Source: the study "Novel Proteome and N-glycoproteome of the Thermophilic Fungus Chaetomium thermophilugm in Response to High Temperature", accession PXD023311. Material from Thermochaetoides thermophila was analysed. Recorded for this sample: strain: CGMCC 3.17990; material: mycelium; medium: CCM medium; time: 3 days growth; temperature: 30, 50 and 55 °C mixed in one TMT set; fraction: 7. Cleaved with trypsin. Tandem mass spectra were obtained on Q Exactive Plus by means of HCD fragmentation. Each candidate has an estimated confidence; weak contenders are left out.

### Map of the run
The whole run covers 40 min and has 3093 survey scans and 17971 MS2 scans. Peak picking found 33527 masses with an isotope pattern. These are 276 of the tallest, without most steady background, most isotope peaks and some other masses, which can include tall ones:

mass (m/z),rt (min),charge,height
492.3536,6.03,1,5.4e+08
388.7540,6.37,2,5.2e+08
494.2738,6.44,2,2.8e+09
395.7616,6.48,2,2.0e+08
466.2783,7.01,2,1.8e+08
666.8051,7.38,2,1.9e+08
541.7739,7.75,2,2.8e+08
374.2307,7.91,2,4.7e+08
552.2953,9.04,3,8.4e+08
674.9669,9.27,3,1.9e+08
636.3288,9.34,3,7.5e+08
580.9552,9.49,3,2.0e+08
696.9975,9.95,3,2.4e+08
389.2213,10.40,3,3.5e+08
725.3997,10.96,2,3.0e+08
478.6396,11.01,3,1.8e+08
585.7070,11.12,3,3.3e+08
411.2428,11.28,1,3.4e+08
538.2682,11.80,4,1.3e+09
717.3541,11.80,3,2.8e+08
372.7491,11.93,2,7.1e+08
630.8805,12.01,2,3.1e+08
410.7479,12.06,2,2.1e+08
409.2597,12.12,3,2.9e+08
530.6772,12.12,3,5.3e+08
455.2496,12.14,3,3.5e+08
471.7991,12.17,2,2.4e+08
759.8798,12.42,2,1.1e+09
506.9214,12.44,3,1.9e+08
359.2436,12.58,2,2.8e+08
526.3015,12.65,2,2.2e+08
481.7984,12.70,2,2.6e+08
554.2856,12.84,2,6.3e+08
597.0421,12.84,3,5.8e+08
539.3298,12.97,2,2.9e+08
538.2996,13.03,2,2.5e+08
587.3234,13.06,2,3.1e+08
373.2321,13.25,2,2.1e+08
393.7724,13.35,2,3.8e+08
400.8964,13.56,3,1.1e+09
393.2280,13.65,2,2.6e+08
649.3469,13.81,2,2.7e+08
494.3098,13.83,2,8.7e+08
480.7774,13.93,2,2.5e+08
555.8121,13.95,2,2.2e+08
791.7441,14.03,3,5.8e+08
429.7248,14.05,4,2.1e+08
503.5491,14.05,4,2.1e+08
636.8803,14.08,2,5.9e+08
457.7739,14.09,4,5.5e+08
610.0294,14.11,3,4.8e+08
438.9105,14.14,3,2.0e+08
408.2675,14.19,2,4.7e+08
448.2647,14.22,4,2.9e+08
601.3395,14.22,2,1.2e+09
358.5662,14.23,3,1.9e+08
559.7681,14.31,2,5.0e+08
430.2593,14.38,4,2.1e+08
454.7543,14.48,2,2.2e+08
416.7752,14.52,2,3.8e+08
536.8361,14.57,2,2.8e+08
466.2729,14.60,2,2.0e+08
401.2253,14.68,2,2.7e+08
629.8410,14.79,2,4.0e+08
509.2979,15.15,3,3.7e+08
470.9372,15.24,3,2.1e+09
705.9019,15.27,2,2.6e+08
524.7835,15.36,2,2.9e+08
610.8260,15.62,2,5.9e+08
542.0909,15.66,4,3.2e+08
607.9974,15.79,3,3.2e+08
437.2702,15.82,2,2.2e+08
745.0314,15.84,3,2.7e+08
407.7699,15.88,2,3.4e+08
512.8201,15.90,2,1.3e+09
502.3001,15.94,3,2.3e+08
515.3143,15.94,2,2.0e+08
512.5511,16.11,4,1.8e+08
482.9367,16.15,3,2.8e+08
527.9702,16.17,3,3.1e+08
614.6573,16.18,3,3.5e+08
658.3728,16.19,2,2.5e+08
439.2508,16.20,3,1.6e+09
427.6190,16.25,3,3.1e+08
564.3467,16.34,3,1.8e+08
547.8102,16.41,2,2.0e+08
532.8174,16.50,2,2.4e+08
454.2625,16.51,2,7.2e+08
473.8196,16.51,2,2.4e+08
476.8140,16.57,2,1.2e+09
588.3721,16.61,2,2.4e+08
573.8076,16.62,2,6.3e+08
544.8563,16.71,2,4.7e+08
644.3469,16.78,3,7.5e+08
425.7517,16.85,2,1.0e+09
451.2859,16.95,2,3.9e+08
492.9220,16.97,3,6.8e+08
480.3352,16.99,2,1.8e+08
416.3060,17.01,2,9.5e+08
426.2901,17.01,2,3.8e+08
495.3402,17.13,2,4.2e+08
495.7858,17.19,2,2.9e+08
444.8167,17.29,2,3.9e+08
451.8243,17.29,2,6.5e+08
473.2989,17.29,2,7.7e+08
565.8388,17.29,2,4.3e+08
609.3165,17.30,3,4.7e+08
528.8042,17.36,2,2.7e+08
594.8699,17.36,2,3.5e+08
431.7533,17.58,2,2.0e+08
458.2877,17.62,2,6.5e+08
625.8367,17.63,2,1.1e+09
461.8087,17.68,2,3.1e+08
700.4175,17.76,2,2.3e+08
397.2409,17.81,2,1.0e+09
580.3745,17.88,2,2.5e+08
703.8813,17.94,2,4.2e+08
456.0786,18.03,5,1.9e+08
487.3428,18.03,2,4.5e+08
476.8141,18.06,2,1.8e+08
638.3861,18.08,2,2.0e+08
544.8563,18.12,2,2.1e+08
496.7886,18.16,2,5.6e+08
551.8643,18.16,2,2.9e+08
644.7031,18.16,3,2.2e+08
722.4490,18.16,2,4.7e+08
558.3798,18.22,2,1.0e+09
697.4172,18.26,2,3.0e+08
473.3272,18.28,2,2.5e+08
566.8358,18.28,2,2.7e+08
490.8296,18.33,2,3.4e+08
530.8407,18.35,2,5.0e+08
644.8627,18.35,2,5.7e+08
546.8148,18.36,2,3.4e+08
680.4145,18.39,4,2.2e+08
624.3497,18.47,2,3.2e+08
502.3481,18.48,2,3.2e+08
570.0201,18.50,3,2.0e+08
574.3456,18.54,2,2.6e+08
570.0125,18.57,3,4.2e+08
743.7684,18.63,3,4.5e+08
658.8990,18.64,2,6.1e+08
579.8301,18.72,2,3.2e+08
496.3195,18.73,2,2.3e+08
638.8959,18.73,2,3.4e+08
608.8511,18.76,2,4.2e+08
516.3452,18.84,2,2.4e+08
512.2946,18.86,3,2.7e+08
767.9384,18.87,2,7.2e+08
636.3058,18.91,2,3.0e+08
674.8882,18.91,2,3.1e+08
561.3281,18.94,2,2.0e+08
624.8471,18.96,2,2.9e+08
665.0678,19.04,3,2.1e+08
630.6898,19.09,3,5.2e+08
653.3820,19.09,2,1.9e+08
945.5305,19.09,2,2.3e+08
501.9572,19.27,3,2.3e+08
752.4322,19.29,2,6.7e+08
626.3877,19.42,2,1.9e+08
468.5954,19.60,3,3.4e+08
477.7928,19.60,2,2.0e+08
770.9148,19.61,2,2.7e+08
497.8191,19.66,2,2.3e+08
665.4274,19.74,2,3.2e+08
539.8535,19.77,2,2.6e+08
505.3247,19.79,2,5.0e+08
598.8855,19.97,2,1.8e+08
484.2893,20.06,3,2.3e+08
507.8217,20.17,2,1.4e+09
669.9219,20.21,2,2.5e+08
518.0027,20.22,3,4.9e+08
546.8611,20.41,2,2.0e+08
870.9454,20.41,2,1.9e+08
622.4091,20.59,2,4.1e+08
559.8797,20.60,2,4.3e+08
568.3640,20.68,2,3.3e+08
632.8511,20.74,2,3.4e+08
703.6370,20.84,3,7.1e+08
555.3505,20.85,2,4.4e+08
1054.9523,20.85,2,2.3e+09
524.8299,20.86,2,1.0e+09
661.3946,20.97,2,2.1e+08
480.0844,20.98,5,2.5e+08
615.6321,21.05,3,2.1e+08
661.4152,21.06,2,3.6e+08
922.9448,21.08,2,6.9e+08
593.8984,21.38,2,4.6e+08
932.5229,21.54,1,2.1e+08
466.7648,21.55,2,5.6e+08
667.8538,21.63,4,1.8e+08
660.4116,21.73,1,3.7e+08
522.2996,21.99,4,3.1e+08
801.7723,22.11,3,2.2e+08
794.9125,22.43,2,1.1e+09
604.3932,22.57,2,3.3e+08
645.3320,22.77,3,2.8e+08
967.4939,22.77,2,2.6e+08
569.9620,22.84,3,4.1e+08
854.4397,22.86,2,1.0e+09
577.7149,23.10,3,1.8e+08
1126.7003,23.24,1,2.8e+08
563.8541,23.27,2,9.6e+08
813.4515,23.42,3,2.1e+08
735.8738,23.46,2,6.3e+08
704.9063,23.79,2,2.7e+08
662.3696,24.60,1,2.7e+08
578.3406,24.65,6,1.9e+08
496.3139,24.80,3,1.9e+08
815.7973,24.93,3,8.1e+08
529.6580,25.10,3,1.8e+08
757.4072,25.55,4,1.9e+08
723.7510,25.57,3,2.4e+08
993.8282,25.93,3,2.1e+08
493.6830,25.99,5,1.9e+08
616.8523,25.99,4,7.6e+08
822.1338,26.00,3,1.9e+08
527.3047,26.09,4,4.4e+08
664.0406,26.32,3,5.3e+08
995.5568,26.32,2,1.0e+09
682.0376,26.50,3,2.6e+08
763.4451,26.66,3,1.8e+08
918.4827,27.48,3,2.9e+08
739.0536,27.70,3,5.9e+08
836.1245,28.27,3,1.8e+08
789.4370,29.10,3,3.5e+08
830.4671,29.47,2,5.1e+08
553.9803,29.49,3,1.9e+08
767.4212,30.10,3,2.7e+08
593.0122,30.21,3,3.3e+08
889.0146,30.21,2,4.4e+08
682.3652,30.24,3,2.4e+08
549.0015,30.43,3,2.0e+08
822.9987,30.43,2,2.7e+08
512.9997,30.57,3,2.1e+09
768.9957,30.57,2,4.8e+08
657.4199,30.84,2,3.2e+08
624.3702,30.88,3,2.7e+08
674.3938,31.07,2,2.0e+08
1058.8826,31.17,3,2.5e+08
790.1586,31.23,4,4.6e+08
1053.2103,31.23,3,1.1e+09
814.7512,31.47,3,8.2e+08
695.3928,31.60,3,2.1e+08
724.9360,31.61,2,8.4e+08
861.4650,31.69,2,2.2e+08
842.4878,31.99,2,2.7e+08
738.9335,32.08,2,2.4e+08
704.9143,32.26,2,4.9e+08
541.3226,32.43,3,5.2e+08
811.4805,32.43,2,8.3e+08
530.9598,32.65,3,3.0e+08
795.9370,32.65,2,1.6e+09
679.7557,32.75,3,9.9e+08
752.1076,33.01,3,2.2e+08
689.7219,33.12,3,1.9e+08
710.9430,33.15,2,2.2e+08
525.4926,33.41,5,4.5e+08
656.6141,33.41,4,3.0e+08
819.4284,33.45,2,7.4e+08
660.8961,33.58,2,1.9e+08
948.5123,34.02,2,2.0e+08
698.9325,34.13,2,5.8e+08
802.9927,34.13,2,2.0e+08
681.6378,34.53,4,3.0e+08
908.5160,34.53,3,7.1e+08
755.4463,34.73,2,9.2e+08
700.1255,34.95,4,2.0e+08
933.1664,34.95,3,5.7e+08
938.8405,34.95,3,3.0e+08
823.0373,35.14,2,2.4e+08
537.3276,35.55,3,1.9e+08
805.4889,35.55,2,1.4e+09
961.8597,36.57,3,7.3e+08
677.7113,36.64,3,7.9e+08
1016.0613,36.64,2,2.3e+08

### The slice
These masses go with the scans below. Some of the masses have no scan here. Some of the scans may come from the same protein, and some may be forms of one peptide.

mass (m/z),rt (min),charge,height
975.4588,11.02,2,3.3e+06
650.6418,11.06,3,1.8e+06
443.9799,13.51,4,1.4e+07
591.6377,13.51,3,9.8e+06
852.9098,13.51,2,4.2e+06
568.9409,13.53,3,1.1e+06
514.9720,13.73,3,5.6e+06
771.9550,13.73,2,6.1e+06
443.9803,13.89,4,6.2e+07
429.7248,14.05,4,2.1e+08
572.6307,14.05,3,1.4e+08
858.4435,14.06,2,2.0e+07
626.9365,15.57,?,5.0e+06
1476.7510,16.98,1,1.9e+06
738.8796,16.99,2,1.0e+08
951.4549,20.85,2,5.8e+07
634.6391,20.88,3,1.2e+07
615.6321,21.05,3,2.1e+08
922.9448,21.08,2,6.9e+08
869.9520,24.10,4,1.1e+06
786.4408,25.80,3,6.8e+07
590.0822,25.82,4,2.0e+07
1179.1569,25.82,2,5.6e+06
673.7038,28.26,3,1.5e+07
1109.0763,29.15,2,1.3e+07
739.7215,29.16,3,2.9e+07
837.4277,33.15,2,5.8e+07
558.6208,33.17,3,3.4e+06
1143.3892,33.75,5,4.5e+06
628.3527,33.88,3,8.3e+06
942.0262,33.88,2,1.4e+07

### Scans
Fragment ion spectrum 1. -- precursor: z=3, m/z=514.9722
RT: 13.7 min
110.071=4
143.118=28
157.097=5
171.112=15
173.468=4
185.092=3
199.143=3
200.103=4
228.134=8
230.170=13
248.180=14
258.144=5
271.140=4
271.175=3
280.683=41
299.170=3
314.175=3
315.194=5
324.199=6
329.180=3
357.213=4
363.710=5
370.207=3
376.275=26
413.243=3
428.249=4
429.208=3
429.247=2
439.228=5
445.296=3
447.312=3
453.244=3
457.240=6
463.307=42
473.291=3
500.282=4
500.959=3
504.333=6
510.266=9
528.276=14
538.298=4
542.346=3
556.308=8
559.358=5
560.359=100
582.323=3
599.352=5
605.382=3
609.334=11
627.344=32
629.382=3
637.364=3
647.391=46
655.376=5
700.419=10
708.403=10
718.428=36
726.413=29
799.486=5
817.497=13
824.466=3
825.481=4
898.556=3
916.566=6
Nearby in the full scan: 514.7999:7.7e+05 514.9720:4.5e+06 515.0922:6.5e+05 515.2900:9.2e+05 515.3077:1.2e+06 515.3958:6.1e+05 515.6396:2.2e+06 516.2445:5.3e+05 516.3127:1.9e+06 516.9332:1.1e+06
First choice: VAGAATGVVVASPSK(+229.16)
P(correct): 99%
Also possible: none
Peak labels:
y1 376.275
y2 463.307
y3 560.359
y3^2 280.683
y4 647.391
y4^2 324.199
y5 718.428
y6 817.497
y7 916.566
b2 171.112
b3 228.134
b4 299.170
b5 370.207
b7 528.276
b8 627.344
b9 726.413
b10 825.481
y2-H2O 445.296
y3-H2O 542.346
y4-H2O 629.382
y4-H2O^2 315.194
y5-H2O 700.419
y6-H2O 799.486
y7-H2O 898.556
b6-H2O 453.244
b7-H2O 510.266
b8-H2O 609.334
b9-H2O 708.403
a2 143.118
a4 271.175
a7 500.282
a8 599.352
internal GV 157.097
internal SP 185.092
internal VV 199.143
internal AGA 200.103
internal TGV 258.144
internal AGAA 271.140
internal ATGV 329.180
internal TGVV 357.213
whole tag 230.170

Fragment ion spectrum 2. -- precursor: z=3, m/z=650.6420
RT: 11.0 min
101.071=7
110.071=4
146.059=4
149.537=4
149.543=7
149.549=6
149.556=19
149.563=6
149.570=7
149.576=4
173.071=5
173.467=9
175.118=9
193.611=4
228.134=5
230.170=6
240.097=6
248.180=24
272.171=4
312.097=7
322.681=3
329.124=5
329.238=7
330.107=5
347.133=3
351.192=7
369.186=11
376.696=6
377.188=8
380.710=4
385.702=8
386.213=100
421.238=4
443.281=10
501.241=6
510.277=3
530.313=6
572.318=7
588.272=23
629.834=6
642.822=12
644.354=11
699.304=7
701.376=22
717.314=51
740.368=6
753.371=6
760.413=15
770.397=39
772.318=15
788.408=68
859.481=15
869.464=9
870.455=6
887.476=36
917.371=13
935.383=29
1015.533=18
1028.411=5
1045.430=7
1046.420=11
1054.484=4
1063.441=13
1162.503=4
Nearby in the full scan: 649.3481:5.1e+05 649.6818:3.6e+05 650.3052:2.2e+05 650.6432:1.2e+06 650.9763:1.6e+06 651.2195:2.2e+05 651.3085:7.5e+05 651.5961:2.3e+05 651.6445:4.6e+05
First choice: (+229.16)-VNSNGSVQW(+31.99)ESDPNR
P(correct): 90%
Also possible: none
Peak labels:
y1 175.118
y3 386.213
y3^2 193.611
y4 501.241
y5 588.272
y6 717.314
y7 935.383
y8 1063.441
y9 1162.503
b1 329.238
b2 443.281
b3 530.313
b4 644.354
b5 701.376
b6 788.408
b7 887.476
b8 1015.533
y3-NH3 369.186
y6-H2O 699.304
y7-H2O 917.371
y8-H2O 1045.430
y8-NH3 1046.420
b6-H2O 770.397
b7-H2O 869.464
b7-NH3 870.455
a6 760.413
a7 859.481
internal VQ 228.134
internal QW(+31.99) 347.133
Q immonium 101.071
whole tag 230.170

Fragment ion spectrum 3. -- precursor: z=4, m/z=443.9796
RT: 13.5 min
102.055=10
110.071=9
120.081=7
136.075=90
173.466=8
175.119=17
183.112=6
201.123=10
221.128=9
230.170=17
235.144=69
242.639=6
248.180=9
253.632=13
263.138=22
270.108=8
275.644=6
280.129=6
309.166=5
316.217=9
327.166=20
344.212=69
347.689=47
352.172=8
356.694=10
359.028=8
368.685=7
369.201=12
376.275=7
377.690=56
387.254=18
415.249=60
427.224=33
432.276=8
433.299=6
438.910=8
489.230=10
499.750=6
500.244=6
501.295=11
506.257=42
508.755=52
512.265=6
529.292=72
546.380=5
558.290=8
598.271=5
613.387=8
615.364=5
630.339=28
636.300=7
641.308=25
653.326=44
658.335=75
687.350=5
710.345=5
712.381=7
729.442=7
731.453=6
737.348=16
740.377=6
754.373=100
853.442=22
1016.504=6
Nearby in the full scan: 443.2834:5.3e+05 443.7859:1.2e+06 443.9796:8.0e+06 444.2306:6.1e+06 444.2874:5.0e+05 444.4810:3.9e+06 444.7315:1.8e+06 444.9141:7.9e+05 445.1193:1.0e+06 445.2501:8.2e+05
First choice: (+229.16)-NANEVYVTFHH(+57.02)R
P(correct): 90%
Also possible: none
Peak labels:
y1 175.119
y2 369.201
y3 506.257
y3^2 253.632
y4 653.326
y4^2 327.166
y5 754.373
y5^2 377.690
y6 853.442
y6^2 427.224
y7 1016.504
y7^2 508.755
y8^2 558.290
b1 344.212
b2 415.249
b3 529.292
b4 658.335
y2-NH3 352.172
y3-NH3 489.230
y4-NH3 636.300
y5-NH3 737.348
y5-H2O^2 368.685
y7-H2O^2 499.750
y7-NH3^2 500.244
b3-NH3 512.265
b4-NH3 641.308
b5-NH3 740.377
a1 316.217
a2 387.254
a3 501.295
a4 630.339
internal VT-H2O 183.112
internal VT 201.123
internal VY-CO 235.144
internal VY 263.138
E immonium 102.055
H immonium 110.071
F immonium 120.081
Y immonium 136.075
whole tag 230.170

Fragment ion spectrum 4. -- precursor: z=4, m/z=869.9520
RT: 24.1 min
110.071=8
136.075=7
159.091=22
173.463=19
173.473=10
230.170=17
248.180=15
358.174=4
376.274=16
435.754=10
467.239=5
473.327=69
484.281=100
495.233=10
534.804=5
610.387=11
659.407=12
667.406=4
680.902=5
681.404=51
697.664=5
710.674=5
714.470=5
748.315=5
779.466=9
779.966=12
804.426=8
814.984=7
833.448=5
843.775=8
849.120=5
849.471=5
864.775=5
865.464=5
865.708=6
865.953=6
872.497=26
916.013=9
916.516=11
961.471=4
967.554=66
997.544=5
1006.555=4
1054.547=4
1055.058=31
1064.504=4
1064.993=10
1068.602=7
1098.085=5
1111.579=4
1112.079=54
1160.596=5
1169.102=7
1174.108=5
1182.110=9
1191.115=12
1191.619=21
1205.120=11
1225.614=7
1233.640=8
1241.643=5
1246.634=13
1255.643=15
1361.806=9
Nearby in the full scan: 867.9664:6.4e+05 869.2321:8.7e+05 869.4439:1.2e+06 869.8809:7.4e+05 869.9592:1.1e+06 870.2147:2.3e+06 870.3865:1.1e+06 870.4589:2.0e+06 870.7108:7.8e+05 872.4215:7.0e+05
First choice: (+229.16)-TSVSAESLK(+229.16)PVADSYDNWTPPYHPK(+229.16)
P(correct): 90%
Also possible: none
Peak labels:
y1 376.274
y2 473.327
y3 610.387
y5^2 435.754
y6 967.554
y6^2 484.281
y7 1068.602
y7^2 534.804
b6 804.426
b9 1361.806
b9^2 681.404
b11^2 779.466
b12^2 814.984
b13^2 872.497
b14^2 916.013
b15^2 997.544
b16^2 1055.058
b17^2 1112.079
b18^2 1205.120
b19^2 1255.643
b19-H2O^2 1246.634
p-H2O^4 865.464
p-NH3^4 865.708
internal PPY 358.174
internal PPYH 495.233
H immonium 110.071
Y immonium 136.075
W immonium 159.091
whole tag 230.170
b11^2 isotope 779.966
p-NH3^4 isotope 865.953
b14^2 isotope 916.516

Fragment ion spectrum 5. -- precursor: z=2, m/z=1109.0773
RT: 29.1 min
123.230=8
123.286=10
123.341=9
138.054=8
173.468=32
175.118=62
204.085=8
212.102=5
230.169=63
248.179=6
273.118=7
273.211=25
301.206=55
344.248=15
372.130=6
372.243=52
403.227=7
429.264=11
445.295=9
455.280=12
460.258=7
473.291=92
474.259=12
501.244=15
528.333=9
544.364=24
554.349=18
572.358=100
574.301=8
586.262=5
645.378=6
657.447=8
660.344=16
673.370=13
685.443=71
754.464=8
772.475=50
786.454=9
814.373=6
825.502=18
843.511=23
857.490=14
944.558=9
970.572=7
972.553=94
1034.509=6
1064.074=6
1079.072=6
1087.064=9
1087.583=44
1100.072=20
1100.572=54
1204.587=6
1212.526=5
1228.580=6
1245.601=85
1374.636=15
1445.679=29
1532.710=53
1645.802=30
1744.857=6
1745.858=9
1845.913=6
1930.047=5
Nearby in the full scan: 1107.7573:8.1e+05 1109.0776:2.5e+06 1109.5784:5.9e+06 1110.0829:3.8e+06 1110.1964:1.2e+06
First choice: (+229.16)-AATVISAEPNC(+57.02)TLWALDR
P(correct): 99%
Also possible: none
Peak labels:
y1 175.118
y3 403.227
y5 660.344
y8 1034.509
y10 1245.601
y11 1374.636
y12 1445.679
y13 1532.710
y14 1645.802
y15 1744.857
y16 1845.913
b1 301.206
b2 372.243
b3 473.291
b4 572.358
b5 685.443
b6 772.475
b7 843.511
b8 972.553
y2-NH3 273.118
y10-NH3 1228.580
b3-H2O 455.280
b4-H2O 554.349
b6-H2O 754.464
b7-H2O 825.502
a1 273.211
a2 344.248
a3 445.295
a4 544.364
a5 657.447
a8 944.558
p-H2O^2 1100.072
p-NH3^2 1100.572
internal PN 212.102
internal PNC(+57.02) 372.130
internal PNC(+57.02)TL 586.262
whole tag 230.169
y15 isotope 1745.858

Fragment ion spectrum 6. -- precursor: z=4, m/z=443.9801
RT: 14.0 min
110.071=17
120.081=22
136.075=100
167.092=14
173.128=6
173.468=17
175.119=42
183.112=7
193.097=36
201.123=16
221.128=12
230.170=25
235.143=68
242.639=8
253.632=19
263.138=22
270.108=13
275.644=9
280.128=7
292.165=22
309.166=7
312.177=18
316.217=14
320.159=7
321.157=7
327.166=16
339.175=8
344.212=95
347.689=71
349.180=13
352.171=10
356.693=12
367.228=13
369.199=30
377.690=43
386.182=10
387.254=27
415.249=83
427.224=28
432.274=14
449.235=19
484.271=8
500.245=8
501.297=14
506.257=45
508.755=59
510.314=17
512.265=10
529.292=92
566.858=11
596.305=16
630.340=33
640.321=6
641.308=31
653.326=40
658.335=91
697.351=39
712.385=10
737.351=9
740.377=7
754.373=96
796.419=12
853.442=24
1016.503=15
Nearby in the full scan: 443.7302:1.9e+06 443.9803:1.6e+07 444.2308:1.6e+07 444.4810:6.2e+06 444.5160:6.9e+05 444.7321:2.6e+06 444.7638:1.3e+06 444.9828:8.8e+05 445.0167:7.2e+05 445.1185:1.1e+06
The same precursor as scan 3. Shared peaks include scan 3's y4, y4^2, y5, y5^2, y6, y6^2, y7 and y7^2.
First choice: (+229.16)-NANEVYVTFHH(+57.02)R
P(correct): 60%
Also possible: (+229.16)-NANEVYVTFH(+57.02)HR - 10%; other - 30%
Positional isomers that this scan does not fully resolve.
Peak labels, taking the likeliest candidate:
y1 175.119
y2 369.199
y3 506.257
y3^2 253.632
y4 653.326
y4^2 327.166
y5 754.373
y5^2 377.690
y6 853.442
y6^2 427.224
y7 1016.503
y7^2 508.755
b1 344.212
b2 415.249
b3 529.292
b4 658.335
y2-NH3 352.171
y5-NH3 737.351
y7-NH3^2 500.245
b3-NH3 512.265
b4-H2O 640.321
b4-NH3 641.308
b5-NH3 740.377
a1 316.217
a2 387.254
a3 501.297
a4 630.340
internal VT-CO 173.128
internal VT-H2O 183.112
internal VT 201.123
internal VY-CO 235.143
internal VY 263.138
internal TFH 386.182
H immonium 110.071
F immonium 120.081
Y immonium 136.075
whole tag 230.170

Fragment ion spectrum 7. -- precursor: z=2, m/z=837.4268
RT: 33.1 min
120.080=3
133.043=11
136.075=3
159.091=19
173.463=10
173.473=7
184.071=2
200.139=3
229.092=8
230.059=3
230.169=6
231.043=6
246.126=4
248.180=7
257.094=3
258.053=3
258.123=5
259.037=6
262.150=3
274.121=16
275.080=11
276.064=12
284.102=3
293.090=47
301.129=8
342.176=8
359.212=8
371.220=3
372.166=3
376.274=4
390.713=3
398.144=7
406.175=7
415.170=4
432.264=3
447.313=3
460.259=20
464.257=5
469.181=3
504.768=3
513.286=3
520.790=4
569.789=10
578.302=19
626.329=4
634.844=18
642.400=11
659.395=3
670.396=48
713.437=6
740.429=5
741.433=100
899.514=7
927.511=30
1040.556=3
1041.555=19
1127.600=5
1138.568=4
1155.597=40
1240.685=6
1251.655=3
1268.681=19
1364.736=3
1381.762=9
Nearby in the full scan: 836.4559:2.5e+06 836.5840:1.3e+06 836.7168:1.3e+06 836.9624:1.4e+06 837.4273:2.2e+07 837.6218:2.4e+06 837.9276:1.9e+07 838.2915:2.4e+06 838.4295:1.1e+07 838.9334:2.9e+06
First choice: (+229.16)-ETPIAWNNLLC(+57.02)N
P(correct): 99%
Also possible: none
Peak labels:
y2 293.090
y3 406.175
b1 359.212
b2 460.259
b4 670.396
b5 741.433
b6 927.511
b7 1041.555
b8 1155.597
b9 1268.681
b10 1381.762
y2-H2O 275.080
y2-NH3 276.064
b8-NH3 1138.568
b9-NH3 1251.655
b10-NH3 1364.736
a2 432.264
a4 642.400
a5 713.437
a6 899.514
a8 1127.600
a9 1240.685
internal NN 229.092
internal LC(+57.02)-CO 246.126
internal AW 258.123
internal LC(+57.02) 274.121
internal WN 301.129
internal NNL 342.176
internal AWN 372.166
internal WNN 415.170
C(cam) immonium 133.043
W immonium 159.091
whole tag 230.169

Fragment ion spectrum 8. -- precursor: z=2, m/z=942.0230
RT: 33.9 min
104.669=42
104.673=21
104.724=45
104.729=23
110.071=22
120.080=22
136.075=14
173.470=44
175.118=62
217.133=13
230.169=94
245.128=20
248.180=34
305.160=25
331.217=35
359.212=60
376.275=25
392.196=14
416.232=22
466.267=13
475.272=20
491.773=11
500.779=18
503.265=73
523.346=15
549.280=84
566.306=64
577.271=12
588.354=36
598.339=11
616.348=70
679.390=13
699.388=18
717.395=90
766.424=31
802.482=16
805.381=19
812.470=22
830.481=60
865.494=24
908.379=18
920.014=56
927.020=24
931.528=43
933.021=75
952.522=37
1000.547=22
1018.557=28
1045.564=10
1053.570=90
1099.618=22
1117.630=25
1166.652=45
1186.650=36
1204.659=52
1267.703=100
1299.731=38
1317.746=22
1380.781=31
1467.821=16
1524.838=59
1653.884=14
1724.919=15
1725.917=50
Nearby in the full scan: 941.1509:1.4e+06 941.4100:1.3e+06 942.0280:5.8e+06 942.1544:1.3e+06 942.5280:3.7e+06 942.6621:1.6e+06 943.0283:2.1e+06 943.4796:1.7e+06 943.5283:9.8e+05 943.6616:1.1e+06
First choice: (+229.16)-Q(+0.98)GSITITSVSLPFFR
P(correct): 99%
Also possible: none
Peak labels:
y1 175.118
y4 566.306
y5 679.390
y6 766.424
y7 865.494
y8 952.522
y9 1053.570
y10 1166.652
y11 1267.703
y12 1380.781
y13 1467.821
y14 1524.838
b1 359.212
b2 416.232
b3 503.265
b4 616.348
b5 717.395
b6 830.481
b7 931.528
b8 1018.557
b9 1117.630
b10 1204.659
b11 1317.746
y2-NH3 305.160
y4-NH3 549.280
b4-H2O 598.339
b5-H2O 699.388
b6-H2O 812.470
b8-H2O 1000.547
b9-H2O 1099.618
b10-H2O 1186.650
b11-H2O 1299.731
a1 331.217
a3 475.272
a4 588.354
a6 802.482
p-H2O^2 933.021
internal PF-CO 217.133
internal PF 245.128
internal PFF 392.196
F immonium 120.080
whole tag 230.169

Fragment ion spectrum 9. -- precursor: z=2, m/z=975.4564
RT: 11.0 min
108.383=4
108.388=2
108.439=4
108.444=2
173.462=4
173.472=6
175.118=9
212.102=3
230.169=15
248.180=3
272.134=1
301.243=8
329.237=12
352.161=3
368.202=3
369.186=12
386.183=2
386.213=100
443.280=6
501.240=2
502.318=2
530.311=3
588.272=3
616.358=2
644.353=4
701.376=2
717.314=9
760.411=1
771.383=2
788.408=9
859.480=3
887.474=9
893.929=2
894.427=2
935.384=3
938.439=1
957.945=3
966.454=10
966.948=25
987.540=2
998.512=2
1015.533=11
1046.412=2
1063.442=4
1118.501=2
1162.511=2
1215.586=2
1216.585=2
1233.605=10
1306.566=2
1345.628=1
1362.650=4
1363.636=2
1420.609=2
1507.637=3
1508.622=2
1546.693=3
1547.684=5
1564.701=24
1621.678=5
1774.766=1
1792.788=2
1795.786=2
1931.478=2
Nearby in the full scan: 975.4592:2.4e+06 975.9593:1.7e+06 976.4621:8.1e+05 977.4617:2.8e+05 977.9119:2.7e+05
The same neutral mass as scan 2, at another charge and at about the same time. Shared peaks include scan 2's y1, y3, y4, y5, y6, y7, y8 and y9.
First choice: (+229.16)-VNSNGSVQW(+31.99)ESDPNR
P(correct): 90%
Also possible: none
Peak labels:
y1 175.118
y3 386.213
y4 501.240
y5 588.272
y6 717.314
y7 935.384
y8 1063.442
y9 1162.511
y11 1306.566
y12 1420.609
y13 1507.637
y14 1621.678
b1 329.237
b2 443.280
b3 530.311
b4 644.353
b5 701.376
b6 788.408
b7 887.474
b8 1015.533
b9 1233.605
b10 1362.650
b12 1564.701
y2-NH3 272.134
y3-H2O 368.202
y3-NH3 369.186
y8-NH3 1046.412
b6-NH3 771.383
b8-NH3 998.512
b9-H2O 1215.586
b9-NH3 1216.585
b10-NH3 1345.628
b12-H2O 1546.693
b12-NH3 1547.684
a1 301.243
a3 502.318
a4 616.358
a6 760.411
a7 859.480
a8 987.540
p-H2O^2 966.454
p-NH3^2 966.948
internal PN 212.102
whole tag 230.169

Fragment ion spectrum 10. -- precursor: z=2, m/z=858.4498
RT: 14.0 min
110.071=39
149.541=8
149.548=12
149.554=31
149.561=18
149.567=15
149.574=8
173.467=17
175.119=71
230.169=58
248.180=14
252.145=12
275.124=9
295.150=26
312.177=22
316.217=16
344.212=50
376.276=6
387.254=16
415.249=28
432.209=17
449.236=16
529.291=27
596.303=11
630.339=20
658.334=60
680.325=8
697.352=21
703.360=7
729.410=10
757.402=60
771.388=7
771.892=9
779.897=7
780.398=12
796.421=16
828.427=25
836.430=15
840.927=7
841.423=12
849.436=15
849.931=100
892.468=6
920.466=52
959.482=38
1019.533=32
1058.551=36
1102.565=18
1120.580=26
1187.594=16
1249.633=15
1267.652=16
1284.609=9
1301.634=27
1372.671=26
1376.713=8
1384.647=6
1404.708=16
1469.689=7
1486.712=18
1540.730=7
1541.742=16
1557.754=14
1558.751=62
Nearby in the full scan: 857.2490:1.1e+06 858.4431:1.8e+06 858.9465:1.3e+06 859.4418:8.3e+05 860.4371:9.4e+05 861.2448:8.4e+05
Relative to scan 3, the neutral mass is about 57.00 Da lighter. The peaks in common include that scan's b1, b2, b3, b4 and y1. Shifted by that mass: that scan's y6 to 796.421, y7 to 959.482.
First choice: (+229.16)-NANEVYVTFHHR
P(correct): 90%
Also possible: none
Peak labels:
y1 175.119
y2 312.177
y3 449.236
y4 596.303
y5 697.352
y6 796.421
y7 959.482
y8 1058.551
y9 1187.594
y10 1301.634
y11 1372.671
b1 344.212
b2 415.249
b3 529.291
b4 658.334
b5 757.402
b6 920.466
b7 1019.533
b8 1120.580
b9 1267.652
b10 1404.708
b11^2 771.388
y2-NH3 295.150
y3-NH3 432.209
y5-NH3 680.325
y10-NH3 1284.609
b8-H2O 1102.565
b9-H2O 1249.633
a1 316.217
a2 387.254
a4 630.339
a5 729.410
a6 892.468
a10 1376.713
p-H2O^2 849.436
p-NH3^2 849.931
internal HH 275.124
H immonium 110.071
whole tag 230.169
b11^2 isotope 771.892

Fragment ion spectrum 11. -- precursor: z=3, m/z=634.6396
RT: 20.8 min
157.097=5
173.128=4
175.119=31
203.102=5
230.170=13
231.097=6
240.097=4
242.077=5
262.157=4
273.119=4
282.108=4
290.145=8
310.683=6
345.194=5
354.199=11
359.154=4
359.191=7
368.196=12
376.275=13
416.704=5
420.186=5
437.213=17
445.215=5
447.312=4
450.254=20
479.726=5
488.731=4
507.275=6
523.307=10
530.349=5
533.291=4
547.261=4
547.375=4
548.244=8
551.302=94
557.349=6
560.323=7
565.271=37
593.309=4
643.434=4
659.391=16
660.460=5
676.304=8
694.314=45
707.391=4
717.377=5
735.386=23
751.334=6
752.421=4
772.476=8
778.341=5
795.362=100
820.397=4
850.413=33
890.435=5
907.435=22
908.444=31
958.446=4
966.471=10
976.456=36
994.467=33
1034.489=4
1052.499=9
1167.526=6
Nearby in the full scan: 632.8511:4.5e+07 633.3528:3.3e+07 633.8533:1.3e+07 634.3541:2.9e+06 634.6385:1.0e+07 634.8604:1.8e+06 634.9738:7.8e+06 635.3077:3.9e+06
First choice: no reliable match

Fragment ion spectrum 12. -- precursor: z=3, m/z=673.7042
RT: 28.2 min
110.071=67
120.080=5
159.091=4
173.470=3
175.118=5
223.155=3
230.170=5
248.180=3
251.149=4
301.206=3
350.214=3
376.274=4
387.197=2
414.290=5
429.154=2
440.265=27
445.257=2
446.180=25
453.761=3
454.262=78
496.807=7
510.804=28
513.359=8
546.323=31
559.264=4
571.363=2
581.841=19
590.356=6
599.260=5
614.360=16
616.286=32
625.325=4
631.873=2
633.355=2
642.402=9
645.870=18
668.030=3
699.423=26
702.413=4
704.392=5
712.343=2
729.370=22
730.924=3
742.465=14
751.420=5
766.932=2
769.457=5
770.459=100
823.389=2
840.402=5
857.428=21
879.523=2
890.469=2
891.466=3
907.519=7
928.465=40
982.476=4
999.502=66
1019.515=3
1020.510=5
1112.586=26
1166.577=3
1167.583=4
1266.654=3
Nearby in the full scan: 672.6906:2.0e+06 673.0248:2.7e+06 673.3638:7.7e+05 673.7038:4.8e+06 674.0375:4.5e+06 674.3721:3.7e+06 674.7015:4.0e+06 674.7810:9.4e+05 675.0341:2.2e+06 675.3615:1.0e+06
First choice: (+229.16)-ALVEGAHLAAQLGLE(-18.01)C(+57.02)R
P(correct): 90%
Also possible: none
Peak labels:
y1 175.118
y3 446.180
y4 559.264
y5 616.286
y6 729.370
y7 857.428
y8 928.465
y9 999.502
y10 1112.586
y11^2 625.325
b1 301.206
b2 414.290
b3 513.359
b4 642.402
b5 699.423
b6 770.459
b7 907.519
b7^2 454.262
b8^2 510.804
b9^2 546.323
b10^2 581.841
b11^2 645.870
b12^2 702.413
b13^2 730.924
y3-NH3 429.154
y5-NH3 599.260
y6-NH3 712.343
y7-NH3 840.402
y9-NH3 982.476
b7-H2O^2 445.257
a6 742.465
a7 879.523
p-NH3^3 668.030
internal HL-CO 223.155
internal HL 251.149
H immonium 110.071
whole tag 230.170

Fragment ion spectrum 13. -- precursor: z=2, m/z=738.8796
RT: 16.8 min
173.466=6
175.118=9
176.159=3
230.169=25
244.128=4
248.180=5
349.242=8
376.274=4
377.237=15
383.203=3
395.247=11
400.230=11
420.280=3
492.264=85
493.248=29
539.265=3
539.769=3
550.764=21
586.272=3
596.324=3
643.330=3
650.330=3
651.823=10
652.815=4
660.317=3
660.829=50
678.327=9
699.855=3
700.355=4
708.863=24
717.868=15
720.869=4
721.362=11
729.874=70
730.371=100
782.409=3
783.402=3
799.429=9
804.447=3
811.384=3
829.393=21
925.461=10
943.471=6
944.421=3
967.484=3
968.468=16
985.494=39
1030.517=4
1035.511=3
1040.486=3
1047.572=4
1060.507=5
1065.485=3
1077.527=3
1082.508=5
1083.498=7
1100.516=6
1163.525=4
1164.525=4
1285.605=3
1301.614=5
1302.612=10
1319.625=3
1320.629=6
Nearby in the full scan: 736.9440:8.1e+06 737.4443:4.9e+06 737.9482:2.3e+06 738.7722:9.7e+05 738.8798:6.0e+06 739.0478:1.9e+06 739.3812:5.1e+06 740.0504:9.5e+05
First choice: (+229.16)-FN(+0.98)GEWGRPQR
P(correct): 99%
Also possible: none
Peak labels:
y1 175.118
y3 400.230
y6 799.429
y8 985.494
y8^2 493.248
y9 1100.516
y9^2 550.764
b1 377.237
b2 492.264
b4 678.327
b7 1077.527
b7^2 539.265
b9^2 651.823
y3-NH3 383.203
y5-NH3 596.324
y6-NH3 782.409
y8-H2O 967.484
y8-NH3 968.468
y9-H2O 1082.508
y9-NH3 1083.498
b4-H2O 660.317
b7-NH3 1060.507
b9-NH3 1285.605
a1 349.242
a4 650.330
p-H2O^2 729.874
p-NH3^2 730.371
whole tag 230.169
b7^2 isotope 539.769

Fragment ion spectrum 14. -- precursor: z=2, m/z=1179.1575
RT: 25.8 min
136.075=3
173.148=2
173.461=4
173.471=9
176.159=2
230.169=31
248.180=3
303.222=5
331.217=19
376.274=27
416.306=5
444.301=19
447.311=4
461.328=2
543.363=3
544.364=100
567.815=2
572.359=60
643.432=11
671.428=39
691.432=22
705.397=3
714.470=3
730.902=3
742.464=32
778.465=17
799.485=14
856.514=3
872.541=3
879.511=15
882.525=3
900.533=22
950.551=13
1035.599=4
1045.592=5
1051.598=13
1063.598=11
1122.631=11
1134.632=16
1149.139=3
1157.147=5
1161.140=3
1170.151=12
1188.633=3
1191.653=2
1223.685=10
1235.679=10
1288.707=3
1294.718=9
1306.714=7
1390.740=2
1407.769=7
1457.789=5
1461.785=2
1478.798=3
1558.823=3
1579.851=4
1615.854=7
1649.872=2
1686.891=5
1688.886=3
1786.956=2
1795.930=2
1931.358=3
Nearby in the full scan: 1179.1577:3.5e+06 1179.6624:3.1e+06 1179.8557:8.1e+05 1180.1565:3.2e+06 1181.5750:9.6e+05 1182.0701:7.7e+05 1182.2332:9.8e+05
First choice: (+229.16)-TLQVAGTYATATATSFPAK(+229.16)
P(correct): 99%
Also possible: none
Peak labels:
y1 376.274
y2 447.311
y3 544.364
y4 691.432
y5 778.465
y6 879.511
y7 950.551
y8 1051.598
y9 1122.631
y10 1223.685
y11 1294.718
y12 1457.789
y13 1558.823
y14 1615.854
y15 1686.891
b1 331.217
b2 444.301
b3 572.359
b4 671.428
b5 742.464
b6 799.485
b7 900.533
b8 1063.598
b9 1134.632
b10 1235.679
b11 1306.714
b12 1407.769
b13 1478.798
b14 1579.851
b7-H2O 882.525
b8-H2O 1045.592
b11-H2O 1288.707
b12-NH3 1390.740
b13-NH3 1461.785
b16-H2O 1795.930
a1 303.222
a2 416.306
a4 643.432
a5 714.470
a7 872.541
a8 1035.599
p-H2O^2 1170.151
Y immonium 136.075
whole tag 230.169

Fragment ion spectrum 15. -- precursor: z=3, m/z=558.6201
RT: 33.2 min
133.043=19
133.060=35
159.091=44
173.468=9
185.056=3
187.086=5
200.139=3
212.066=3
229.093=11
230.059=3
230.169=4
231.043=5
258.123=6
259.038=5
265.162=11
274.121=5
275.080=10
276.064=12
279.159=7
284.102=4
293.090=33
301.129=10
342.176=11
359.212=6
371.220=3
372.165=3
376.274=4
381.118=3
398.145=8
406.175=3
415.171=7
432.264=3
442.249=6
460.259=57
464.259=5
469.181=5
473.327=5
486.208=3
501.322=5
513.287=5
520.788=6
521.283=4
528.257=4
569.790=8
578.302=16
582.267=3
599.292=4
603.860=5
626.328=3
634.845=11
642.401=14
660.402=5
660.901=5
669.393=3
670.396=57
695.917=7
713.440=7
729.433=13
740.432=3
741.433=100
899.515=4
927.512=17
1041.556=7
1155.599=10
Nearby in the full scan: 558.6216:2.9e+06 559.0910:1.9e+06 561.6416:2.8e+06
The same neutral mass as scan 7, in a different charge state and at about the same time. The peaks in common include scan 7's b2, b4, b5, b6, b7, b8, y2 and y3.
First choice: (+229.16)-ETPIAWNNLLC(+57.02)N
P(correct): 99%
Also possible: none
Peak labels:
y1 133.060
y2 293.090
y3 406.175
b1 359.212
b2 460.259
b4 670.396
b5 741.433
b6 927.512
b7 1041.556
b8 1155.599
y2-H2O 275.080
y2-NH3 276.064
b2-H2O 442.249
a2 432.264
a4 642.401
a5 713.440
a6 899.515
internal NN 229.093
internal AW 258.123
internal LC(+57.02) 274.121
internal WN 301.129
internal NNL 342.176
internal AWN 372.165
internal WNN 415.171
internal AWNN 486.208
internal WNNL 528.257
C(cam) immonium 133.043
W immonium 159.091
whole tag 230.169

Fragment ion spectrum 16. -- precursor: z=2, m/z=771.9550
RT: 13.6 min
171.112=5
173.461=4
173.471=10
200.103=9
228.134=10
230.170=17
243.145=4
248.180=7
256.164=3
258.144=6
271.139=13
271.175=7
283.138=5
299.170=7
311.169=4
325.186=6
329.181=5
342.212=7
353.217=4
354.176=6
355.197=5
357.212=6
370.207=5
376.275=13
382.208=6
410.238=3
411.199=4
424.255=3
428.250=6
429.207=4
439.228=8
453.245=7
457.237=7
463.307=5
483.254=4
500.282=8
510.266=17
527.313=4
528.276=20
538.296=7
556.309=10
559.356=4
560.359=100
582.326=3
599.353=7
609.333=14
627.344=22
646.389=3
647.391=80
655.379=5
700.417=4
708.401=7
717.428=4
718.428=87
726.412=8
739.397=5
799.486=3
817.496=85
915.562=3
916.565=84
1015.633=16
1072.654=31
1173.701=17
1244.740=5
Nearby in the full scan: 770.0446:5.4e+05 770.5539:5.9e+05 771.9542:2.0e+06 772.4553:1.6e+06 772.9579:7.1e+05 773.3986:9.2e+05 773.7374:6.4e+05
Same neutral mass as scan 1, at another charge and at about the same time. The peaks in common include scan 1's b9, y1, y2, y3, y4, y5, y6 and y7.
First choice: VAGAATGVVVASPSK(+229.16)
P(correct): 99%
Also possible: none
Peak labels:
y1 376.275
y2 463.307
y3 560.359
y4 647.391
y5 718.428
y6 817.496
y7 916.565
y8 1015.633
y9 1072.654
y10 1173.701
y11 1244.740
b2 171.112
b3 228.134
b4 299.170
b5 370.207
b7 528.276
b8 627.344
b9 726.412
y5-H2O 700.417
y6-H2O 799.486
b6-H2O 453.245
b7-H2O 510.266
b8-H2O 609.333
b9-H2O 708.401
a4 271.175
a5 342.212
a7 500.282
a8 599.353
internal AGA 200.103
internal GVV 256.164
internal TGV 258.144
internal AGAA 271.139
internal ATGV 329.181
internal VASP 355.197
internal TGVV 357.212
whole tag 230.170

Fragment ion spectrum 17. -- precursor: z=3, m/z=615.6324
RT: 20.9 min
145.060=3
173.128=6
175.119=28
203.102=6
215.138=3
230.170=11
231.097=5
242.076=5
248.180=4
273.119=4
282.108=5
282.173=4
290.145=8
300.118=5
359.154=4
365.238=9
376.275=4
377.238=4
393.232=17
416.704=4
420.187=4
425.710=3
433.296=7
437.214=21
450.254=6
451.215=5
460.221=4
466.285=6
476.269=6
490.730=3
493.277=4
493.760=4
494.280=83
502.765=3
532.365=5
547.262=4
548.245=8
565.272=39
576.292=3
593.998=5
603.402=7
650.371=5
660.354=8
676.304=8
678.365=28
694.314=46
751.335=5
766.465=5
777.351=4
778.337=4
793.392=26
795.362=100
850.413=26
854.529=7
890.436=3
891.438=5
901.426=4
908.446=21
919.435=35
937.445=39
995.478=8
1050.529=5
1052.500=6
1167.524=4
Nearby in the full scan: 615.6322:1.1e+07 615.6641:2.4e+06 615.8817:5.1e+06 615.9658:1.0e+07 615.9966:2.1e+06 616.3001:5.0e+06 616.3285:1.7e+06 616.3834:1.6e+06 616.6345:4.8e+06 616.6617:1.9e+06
First choice: (+229.16)-YTPSDGSLTEQFDR
P(correct): 99%
Also possible: none
Peak labels:
y1 175.119
y2 290.145
y3 437.214
y4 565.272
y5 694.314
y6 795.362
y7 908.446
y8 995.478
y9 1052.500
y10 1167.524
y12^2 676.304
b1 393.232
b2 494.280
b4 678.365
b5 793.392
b6 850.413
b7 937.445
b8 1050.529
y2-NH3 273.119
y3-NH3 420.187
y4-H2O 547.262
y4-NH3 548.245
y6-H2O 777.351
y6-NH3 778.337
y7-H2O 890.436
b2-H2O 476.269
b4-H2O 660.354
b7-H2O 919.435
a1 365.238
a2 466.285
a4 650.371
internal GS 145.060
internal TE-CO 203.102
internal LT 215.138
internal TE 231.097
internal PSD-H2O 282.108
internal PSD 300.118
internal TEQ 359.154
whole tag 230.170

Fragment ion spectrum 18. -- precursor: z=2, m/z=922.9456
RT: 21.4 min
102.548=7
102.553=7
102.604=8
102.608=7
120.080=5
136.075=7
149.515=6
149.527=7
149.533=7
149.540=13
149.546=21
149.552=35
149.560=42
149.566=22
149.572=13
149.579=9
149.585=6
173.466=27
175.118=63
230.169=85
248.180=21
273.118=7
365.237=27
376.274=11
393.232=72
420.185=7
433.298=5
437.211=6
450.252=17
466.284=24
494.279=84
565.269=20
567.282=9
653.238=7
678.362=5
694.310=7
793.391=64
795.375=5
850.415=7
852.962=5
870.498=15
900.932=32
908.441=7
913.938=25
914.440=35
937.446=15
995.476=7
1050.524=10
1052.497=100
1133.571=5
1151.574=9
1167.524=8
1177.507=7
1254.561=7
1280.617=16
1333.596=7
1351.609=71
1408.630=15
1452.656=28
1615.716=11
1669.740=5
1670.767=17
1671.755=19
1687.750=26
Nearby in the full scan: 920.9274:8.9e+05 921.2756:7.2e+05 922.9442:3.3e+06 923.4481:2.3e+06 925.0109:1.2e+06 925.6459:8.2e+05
Same neutral mass as scan 17, at another charge and at about the same time. The peaks in common include scan 17's y1, y3, y4, y5, y7, y8, y9 and y10.
First choice: (+229.16)-YTPSDGSLTEQFDR
P(correct): 99%
Also possible: none
Peak labels:
y1 175.118
y3 437.211
y4 565.269
y5 694.310
y7 908.441
y8 995.476
y9 1052.497
y10 1167.524
y11 1254.561
y12 1351.609
y13 1452.656
b1 393.232
b2 494.279
b4 678.362
b5 793.391
b6 850.415
b7 937.446
b8 1050.524
b9 1151.574
b10 1280.617
b13 1670.767
y2-NH3 273.118
y3-NH3 420.185
y12-H2O 1333.596
b9-H2O 1133.571
a1 365.237
a2 466.284
p-H2O^2 913.938
F immonium 120.080
Y immonium 136.075
whole tag 230.169
p-H2O^2 isotope 914.440

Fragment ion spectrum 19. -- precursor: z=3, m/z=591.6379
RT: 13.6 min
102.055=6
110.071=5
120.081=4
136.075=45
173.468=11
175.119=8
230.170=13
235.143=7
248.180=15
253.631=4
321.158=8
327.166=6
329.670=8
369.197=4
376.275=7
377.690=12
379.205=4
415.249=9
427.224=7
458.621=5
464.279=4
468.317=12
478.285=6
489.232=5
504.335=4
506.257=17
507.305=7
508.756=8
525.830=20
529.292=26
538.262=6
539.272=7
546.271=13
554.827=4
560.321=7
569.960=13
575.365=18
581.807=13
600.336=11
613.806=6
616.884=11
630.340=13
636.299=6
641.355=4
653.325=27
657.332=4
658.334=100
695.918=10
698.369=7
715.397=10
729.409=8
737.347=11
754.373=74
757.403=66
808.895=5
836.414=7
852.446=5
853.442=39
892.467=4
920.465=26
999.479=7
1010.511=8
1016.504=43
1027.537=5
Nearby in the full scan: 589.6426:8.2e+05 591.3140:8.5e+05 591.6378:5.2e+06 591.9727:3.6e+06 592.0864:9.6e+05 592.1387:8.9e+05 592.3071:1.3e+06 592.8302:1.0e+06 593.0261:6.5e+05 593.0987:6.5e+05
Same neutral mass as scan 3, at another charge and at about the same time. The peaks in common include scan 3's y4, y4^2, y5, y5^2, y6, y6^2, y7 and y7^2.
First choice: (+229.16)-NANEVYVTFHH(+57.02)R
P(correct): 85%
Also possible: other - 15%
Peak labels:
y1 175.119
y2 369.197
y3 506.257
y3^2 253.631
y4 653.325
y4^2 327.166
y5 754.373
y5^2 377.690
y6 853.442
y6^2 427.224
y7 1016.504
y7^2 508.756
b2 415.249
b3 529.292
b4 658.334
b5 757.403
b6 920.465
y3-NH3 489.232
y4-NH3 636.299
y5-NH3 737.347
y6-NH3 836.414
y7-NH3 999.479
y9-H2O^2 613.806
a4 630.340
a5 729.409
a6 892.467
E immonium 102.055
H immonium 110.071
F immonium 120.081
Y immonium 136.075
whole tag 230.170

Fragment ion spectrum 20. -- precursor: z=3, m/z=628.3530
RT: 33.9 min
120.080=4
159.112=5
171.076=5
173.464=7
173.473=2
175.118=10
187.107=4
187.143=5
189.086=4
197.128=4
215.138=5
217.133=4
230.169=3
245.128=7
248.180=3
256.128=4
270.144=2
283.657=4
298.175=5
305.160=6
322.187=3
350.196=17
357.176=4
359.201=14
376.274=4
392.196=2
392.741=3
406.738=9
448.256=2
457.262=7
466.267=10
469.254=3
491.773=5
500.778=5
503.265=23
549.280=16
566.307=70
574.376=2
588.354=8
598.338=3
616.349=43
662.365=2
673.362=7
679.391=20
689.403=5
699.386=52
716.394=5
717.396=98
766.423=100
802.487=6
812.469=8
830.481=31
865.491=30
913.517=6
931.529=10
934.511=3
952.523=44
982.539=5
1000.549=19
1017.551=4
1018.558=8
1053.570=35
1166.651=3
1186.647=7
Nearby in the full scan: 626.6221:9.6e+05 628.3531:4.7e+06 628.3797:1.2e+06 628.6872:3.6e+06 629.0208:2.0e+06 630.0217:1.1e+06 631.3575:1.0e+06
Same neutral mass as scan 8, in a different charge state and at about the same time. The peaks in common include scan 8's y1, y4, y5, y6, y7, y8, y9 and y10.
First choice: (+229.16)-Q(+0.98)GSITITSVSLPFFR
P(correct): 98%
Also possible: none
Peak labels:
y1 175.118
y2 322.187
y3 469.254
y4 566.307
y4^2 283.657
y5 679.391
y6 766.423
y7 865.491
y8 952.523
y9 1053.570
y10 1166.651
b3 503.265
b4 616.349
b5 717.396
b6 830.481
b7 931.529
b8 1018.558
y2-NH3 305.160
y4-NH3 549.280
y5-NH3 662.365
y8-H2O 934.511
b4-H2O 598.338
b5-H2O 699.386
b6-H2O 812.469
b7-H2O 913.517
b8-H2O 1000.549
b10-H2O 1186.647
a4 588.354
a5 689.403
a6 802.487
internal SV-CO 159.112
internal TS-H2O 171.076
internal SV 187.107
internal IT-CO 187.143
internal TS 189.086
internal IT-H2O 197.128
internal IT 215.138
internal PF-CO 217.133
internal PF 245.128
internal SLP 298.175
internal PFF 392.196
F immonium 120.080
whole tag 230.169

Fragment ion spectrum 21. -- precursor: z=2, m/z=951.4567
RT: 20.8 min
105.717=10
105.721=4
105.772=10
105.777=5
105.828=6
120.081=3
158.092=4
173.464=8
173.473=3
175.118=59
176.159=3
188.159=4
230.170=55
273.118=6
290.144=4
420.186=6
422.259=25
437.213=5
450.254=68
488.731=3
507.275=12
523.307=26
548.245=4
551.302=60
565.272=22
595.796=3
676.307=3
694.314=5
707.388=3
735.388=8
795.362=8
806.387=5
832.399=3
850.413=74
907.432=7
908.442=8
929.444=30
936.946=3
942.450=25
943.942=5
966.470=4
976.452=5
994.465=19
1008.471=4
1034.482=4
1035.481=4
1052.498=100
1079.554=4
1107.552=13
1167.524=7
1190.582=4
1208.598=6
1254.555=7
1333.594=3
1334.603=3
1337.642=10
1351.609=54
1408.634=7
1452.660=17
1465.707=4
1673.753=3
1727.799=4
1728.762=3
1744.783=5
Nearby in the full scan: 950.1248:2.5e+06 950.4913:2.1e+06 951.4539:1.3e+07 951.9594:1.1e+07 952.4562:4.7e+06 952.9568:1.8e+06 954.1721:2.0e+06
First choice: unassigned

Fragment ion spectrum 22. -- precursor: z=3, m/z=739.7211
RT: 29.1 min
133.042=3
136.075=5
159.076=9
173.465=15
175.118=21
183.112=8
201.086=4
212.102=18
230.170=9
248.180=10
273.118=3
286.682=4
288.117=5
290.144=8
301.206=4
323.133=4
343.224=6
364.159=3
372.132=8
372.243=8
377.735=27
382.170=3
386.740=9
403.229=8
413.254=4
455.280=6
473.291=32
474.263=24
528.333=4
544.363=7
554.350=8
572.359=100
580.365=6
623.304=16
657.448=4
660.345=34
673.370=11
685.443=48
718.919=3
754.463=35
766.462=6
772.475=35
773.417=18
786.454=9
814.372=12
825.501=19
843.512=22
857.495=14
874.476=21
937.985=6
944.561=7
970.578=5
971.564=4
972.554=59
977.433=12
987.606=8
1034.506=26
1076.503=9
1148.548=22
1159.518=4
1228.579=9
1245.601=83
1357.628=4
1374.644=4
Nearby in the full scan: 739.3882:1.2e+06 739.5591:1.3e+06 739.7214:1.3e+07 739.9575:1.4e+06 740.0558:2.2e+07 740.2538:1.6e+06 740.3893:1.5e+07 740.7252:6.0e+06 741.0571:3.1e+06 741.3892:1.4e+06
The same neutral mass as scan 5, at another charge and at about the same time. Recurring here: scan 5's b7, b8, y1, y3, y5, y8, y10 and y11.
First choice: (+229.16)-AATVISAEPNC(+57.02)TLWALDR
P(correct): 99%
Also possible: none
Peak labels:
y1 175.118
y2 290.144
y3 403.229
y4 474.263
y5 660.345
y7 874.476
y8 1034.506
y9 1148.548
y10 1245.601
y10^2 623.304
y11 1374.644
b1 301.206
b2 372.243
b3 473.291
b4 572.359
b5 685.443
b6 772.475
b7 843.512
b8 972.554
y2-NH3 273.118
y10-NH3 1228.579
y11-NH3 1357.628
b3-H2O 455.280
b4-H2O 554.350
b6-H2O 754.463
b7-H2O 825.501
a4 544.363
a5 657.448
a8 944.561
internal SA 159.076
internal AE 201.086
internal PN 212.102
internal SAE 288.117
internal PNC(+57.02) 372.132
C(cam) immonium 133.042
whole tag 230.170

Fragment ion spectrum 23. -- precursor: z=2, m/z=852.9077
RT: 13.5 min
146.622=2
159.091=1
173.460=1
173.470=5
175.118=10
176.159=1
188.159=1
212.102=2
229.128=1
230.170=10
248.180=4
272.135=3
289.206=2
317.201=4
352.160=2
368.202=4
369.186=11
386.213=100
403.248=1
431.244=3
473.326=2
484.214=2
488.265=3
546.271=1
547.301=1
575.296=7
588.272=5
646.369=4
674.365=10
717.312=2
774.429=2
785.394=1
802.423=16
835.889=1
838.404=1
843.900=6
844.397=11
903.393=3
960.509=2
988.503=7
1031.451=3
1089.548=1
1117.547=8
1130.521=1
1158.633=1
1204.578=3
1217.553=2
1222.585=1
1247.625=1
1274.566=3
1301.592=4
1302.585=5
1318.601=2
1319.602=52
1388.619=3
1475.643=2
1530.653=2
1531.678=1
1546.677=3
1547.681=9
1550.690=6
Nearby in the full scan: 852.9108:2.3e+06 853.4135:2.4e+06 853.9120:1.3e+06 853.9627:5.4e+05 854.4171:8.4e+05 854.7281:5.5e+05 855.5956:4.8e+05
Relative to scan 9, this peptide measures about 245.10 Da lighter. The peaks in common include that scan's y1, y3, y5 and y6. Moved by the same mass: that scan's b9 to 988.503 (b7 here), b10 to 1117.547 (b8 here), b12 to 1319.602 (b10 here).
First choice: (+229.16)-SNGSVQWESDPNR
P(correct): 99%
Also possible: none
Peak labels:
y1 175.118
y3 386.213
y5 588.272
y6 717.312
y7 903.393
y8 1031.451
y9 1130.521
y10 1217.553
y11 1274.566
y12 1388.619
b1 317.201
b2 431.244
b3 488.265
b4 575.296
b5 674.365
b6 802.423
b7 988.503
b8 1117.547
b9 1204.578
b10 1319.602
y2-NH3 272.135
y3-H2O 368.202
y3-NH3 369.186
y4-NH3 484.214
b6-NH3 785.394
b10-H2O 1301.592
b10-NH3 1302.585
a1 289.206
a2 403.248
a4 547.301
a5 646.369
a6 774.429
a7 960.509
a8 1089.548
p-H2O^2 843.900
p-NH3^2 844.397
internal PN 212.102
W immonium 159.091
whole tag 230.170

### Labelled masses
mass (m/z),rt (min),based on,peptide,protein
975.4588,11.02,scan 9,(+229.16)-VNSNGSVQW(+31.99)ESDPNR,Glucoamylase (G0RZA2)
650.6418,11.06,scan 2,(+229.16)-VNSNGSVQW(+31.99)ESDPNR,Glucoamylase (G0RZA2)
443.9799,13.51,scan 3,(+229.16)-NANEVYVTFHH(+57.02)R,Glucoamylase (G0RZA2)
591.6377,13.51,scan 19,(+229.16)-NANEVYVTFHH(+57.02)R,Glucoamylase (G0RZA2)
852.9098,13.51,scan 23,(+229.16)-SNGSVQWESDPNR,Glucoamylase (G0RZA2)
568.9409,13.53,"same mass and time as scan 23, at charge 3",(+229.16)-SNGSVQWESDPNR,Glucoamylase (G0RZA2)
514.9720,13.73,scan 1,VAGAATGVVVASPSK(+229.16),Glucoamylase (G0RZA2)
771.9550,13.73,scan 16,VAGAATGVVVASPSK(+229.16),Glucoamylase (G0RZA2)
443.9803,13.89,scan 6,(+229.16)-NANEVYVTFHH(+57.02)R (uncertain),"Glucoamylase (G0RZA2), if the peptide is right"
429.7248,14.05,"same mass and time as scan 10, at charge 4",(+229.16)-NANEVYVTFHHR,Glucoamylase (G0RZA2)
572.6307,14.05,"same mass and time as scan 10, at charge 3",(+229.16)-NANEVYVTFHHR,Glucoamylase (G0RZA2)
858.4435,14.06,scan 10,(+229.16)-NANEVYVTFHHR,Glucoamylase (G0RZA2)
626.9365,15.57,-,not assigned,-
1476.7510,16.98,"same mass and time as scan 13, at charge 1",(+229.16)-FN(+0.98)GEWGRPQR,Glucoamylase (G0RZA2)
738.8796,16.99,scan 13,(+229.16)-FN(+0.98)GEWGRPQR,Glucoamylase (G0RZA2)
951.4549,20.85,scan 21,not assigned,-
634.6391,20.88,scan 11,not assigned,-
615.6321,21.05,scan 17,(+229.16)-YTPSDGSLTEQFDR,Glucoamylase (G0RZA2)
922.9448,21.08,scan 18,(+229.16)-YTPSDGSLTEQFDR,Glucoamylase (G0RZA2)
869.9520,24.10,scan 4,(+229.16)-TSVSAESLK(+229.16)PVADSYDNWTPPYHPK(+229.16),cAMP-dependent protein kinase regulatory subunit (G0SDM9)
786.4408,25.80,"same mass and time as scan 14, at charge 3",(+229.16)-TLQVAGTYATATATSFPAK(+229.16),Glucoamylase (G0RZA2)
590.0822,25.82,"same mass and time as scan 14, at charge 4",(+229.16)-TLQVAGTYATATATSFPAK(+229.16),Glucoamylase (G0RZA2)
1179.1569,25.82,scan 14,(+229.16)-TLQVAGTYATATATSFPAK(+229.16),Glucoamylase (G0RZA2)
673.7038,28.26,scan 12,(+229.16)-ALVEGAHLAAQLGLE(-18.01)C(+57.02)R,Glucoamylase (G0RZA2)
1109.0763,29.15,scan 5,(+229.16)-AATVISAEPNC(+57.02)TLWALDR,cAMP-dependent protein kinase regulatory subunit (G0SDM9)
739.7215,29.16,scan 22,(+229.16)-AATVISAEPNC(+57.02)TLWALDR,cAMP-dependent protein kinase regulatory subunit (G0SDM9)
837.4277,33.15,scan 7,(+229.16)-ETPIAWNNLLC(+57.02)N,Glucoamylase (G0RZA2)
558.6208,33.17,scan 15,(+229.16)-ETPIAWNNLLC(+57.02)N,Glucoamylase (G0RZA2)
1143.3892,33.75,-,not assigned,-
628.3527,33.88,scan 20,(+229.16)-Q(+0.98)GSITITSVSLPFFR,Glucoamylase (G0RZA2)
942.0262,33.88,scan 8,(+229.16)-Q(+0.98)GSITITSVSLPFFR,Glucoamylase (G0RZA2)

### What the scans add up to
- Scans 1, 2, 3, 7, 8, 9, 10, 12, 13, 14, 15, 16, 17, 18, 19, 20 and 23: 10 peptides of Glucoamylase (CTHT_0002240, G0RZA2, Chaetomium thermophilum). These scans cover residues 75-86, 95-109, 183-192, 262-278, 409-423, 462-475, 523-541, 561-572 and 633-647 of its 667 residues. Scan 6 may belong here too.
- Scans 4, 5 and 22: 2 peptides of cAMP-dependent protein kinase regulatory subunit (CTHT_0052350, G0SDM9, Chaetomium thermophilum). These scans cover residues 91-115 and 220-237 of its 392 residues.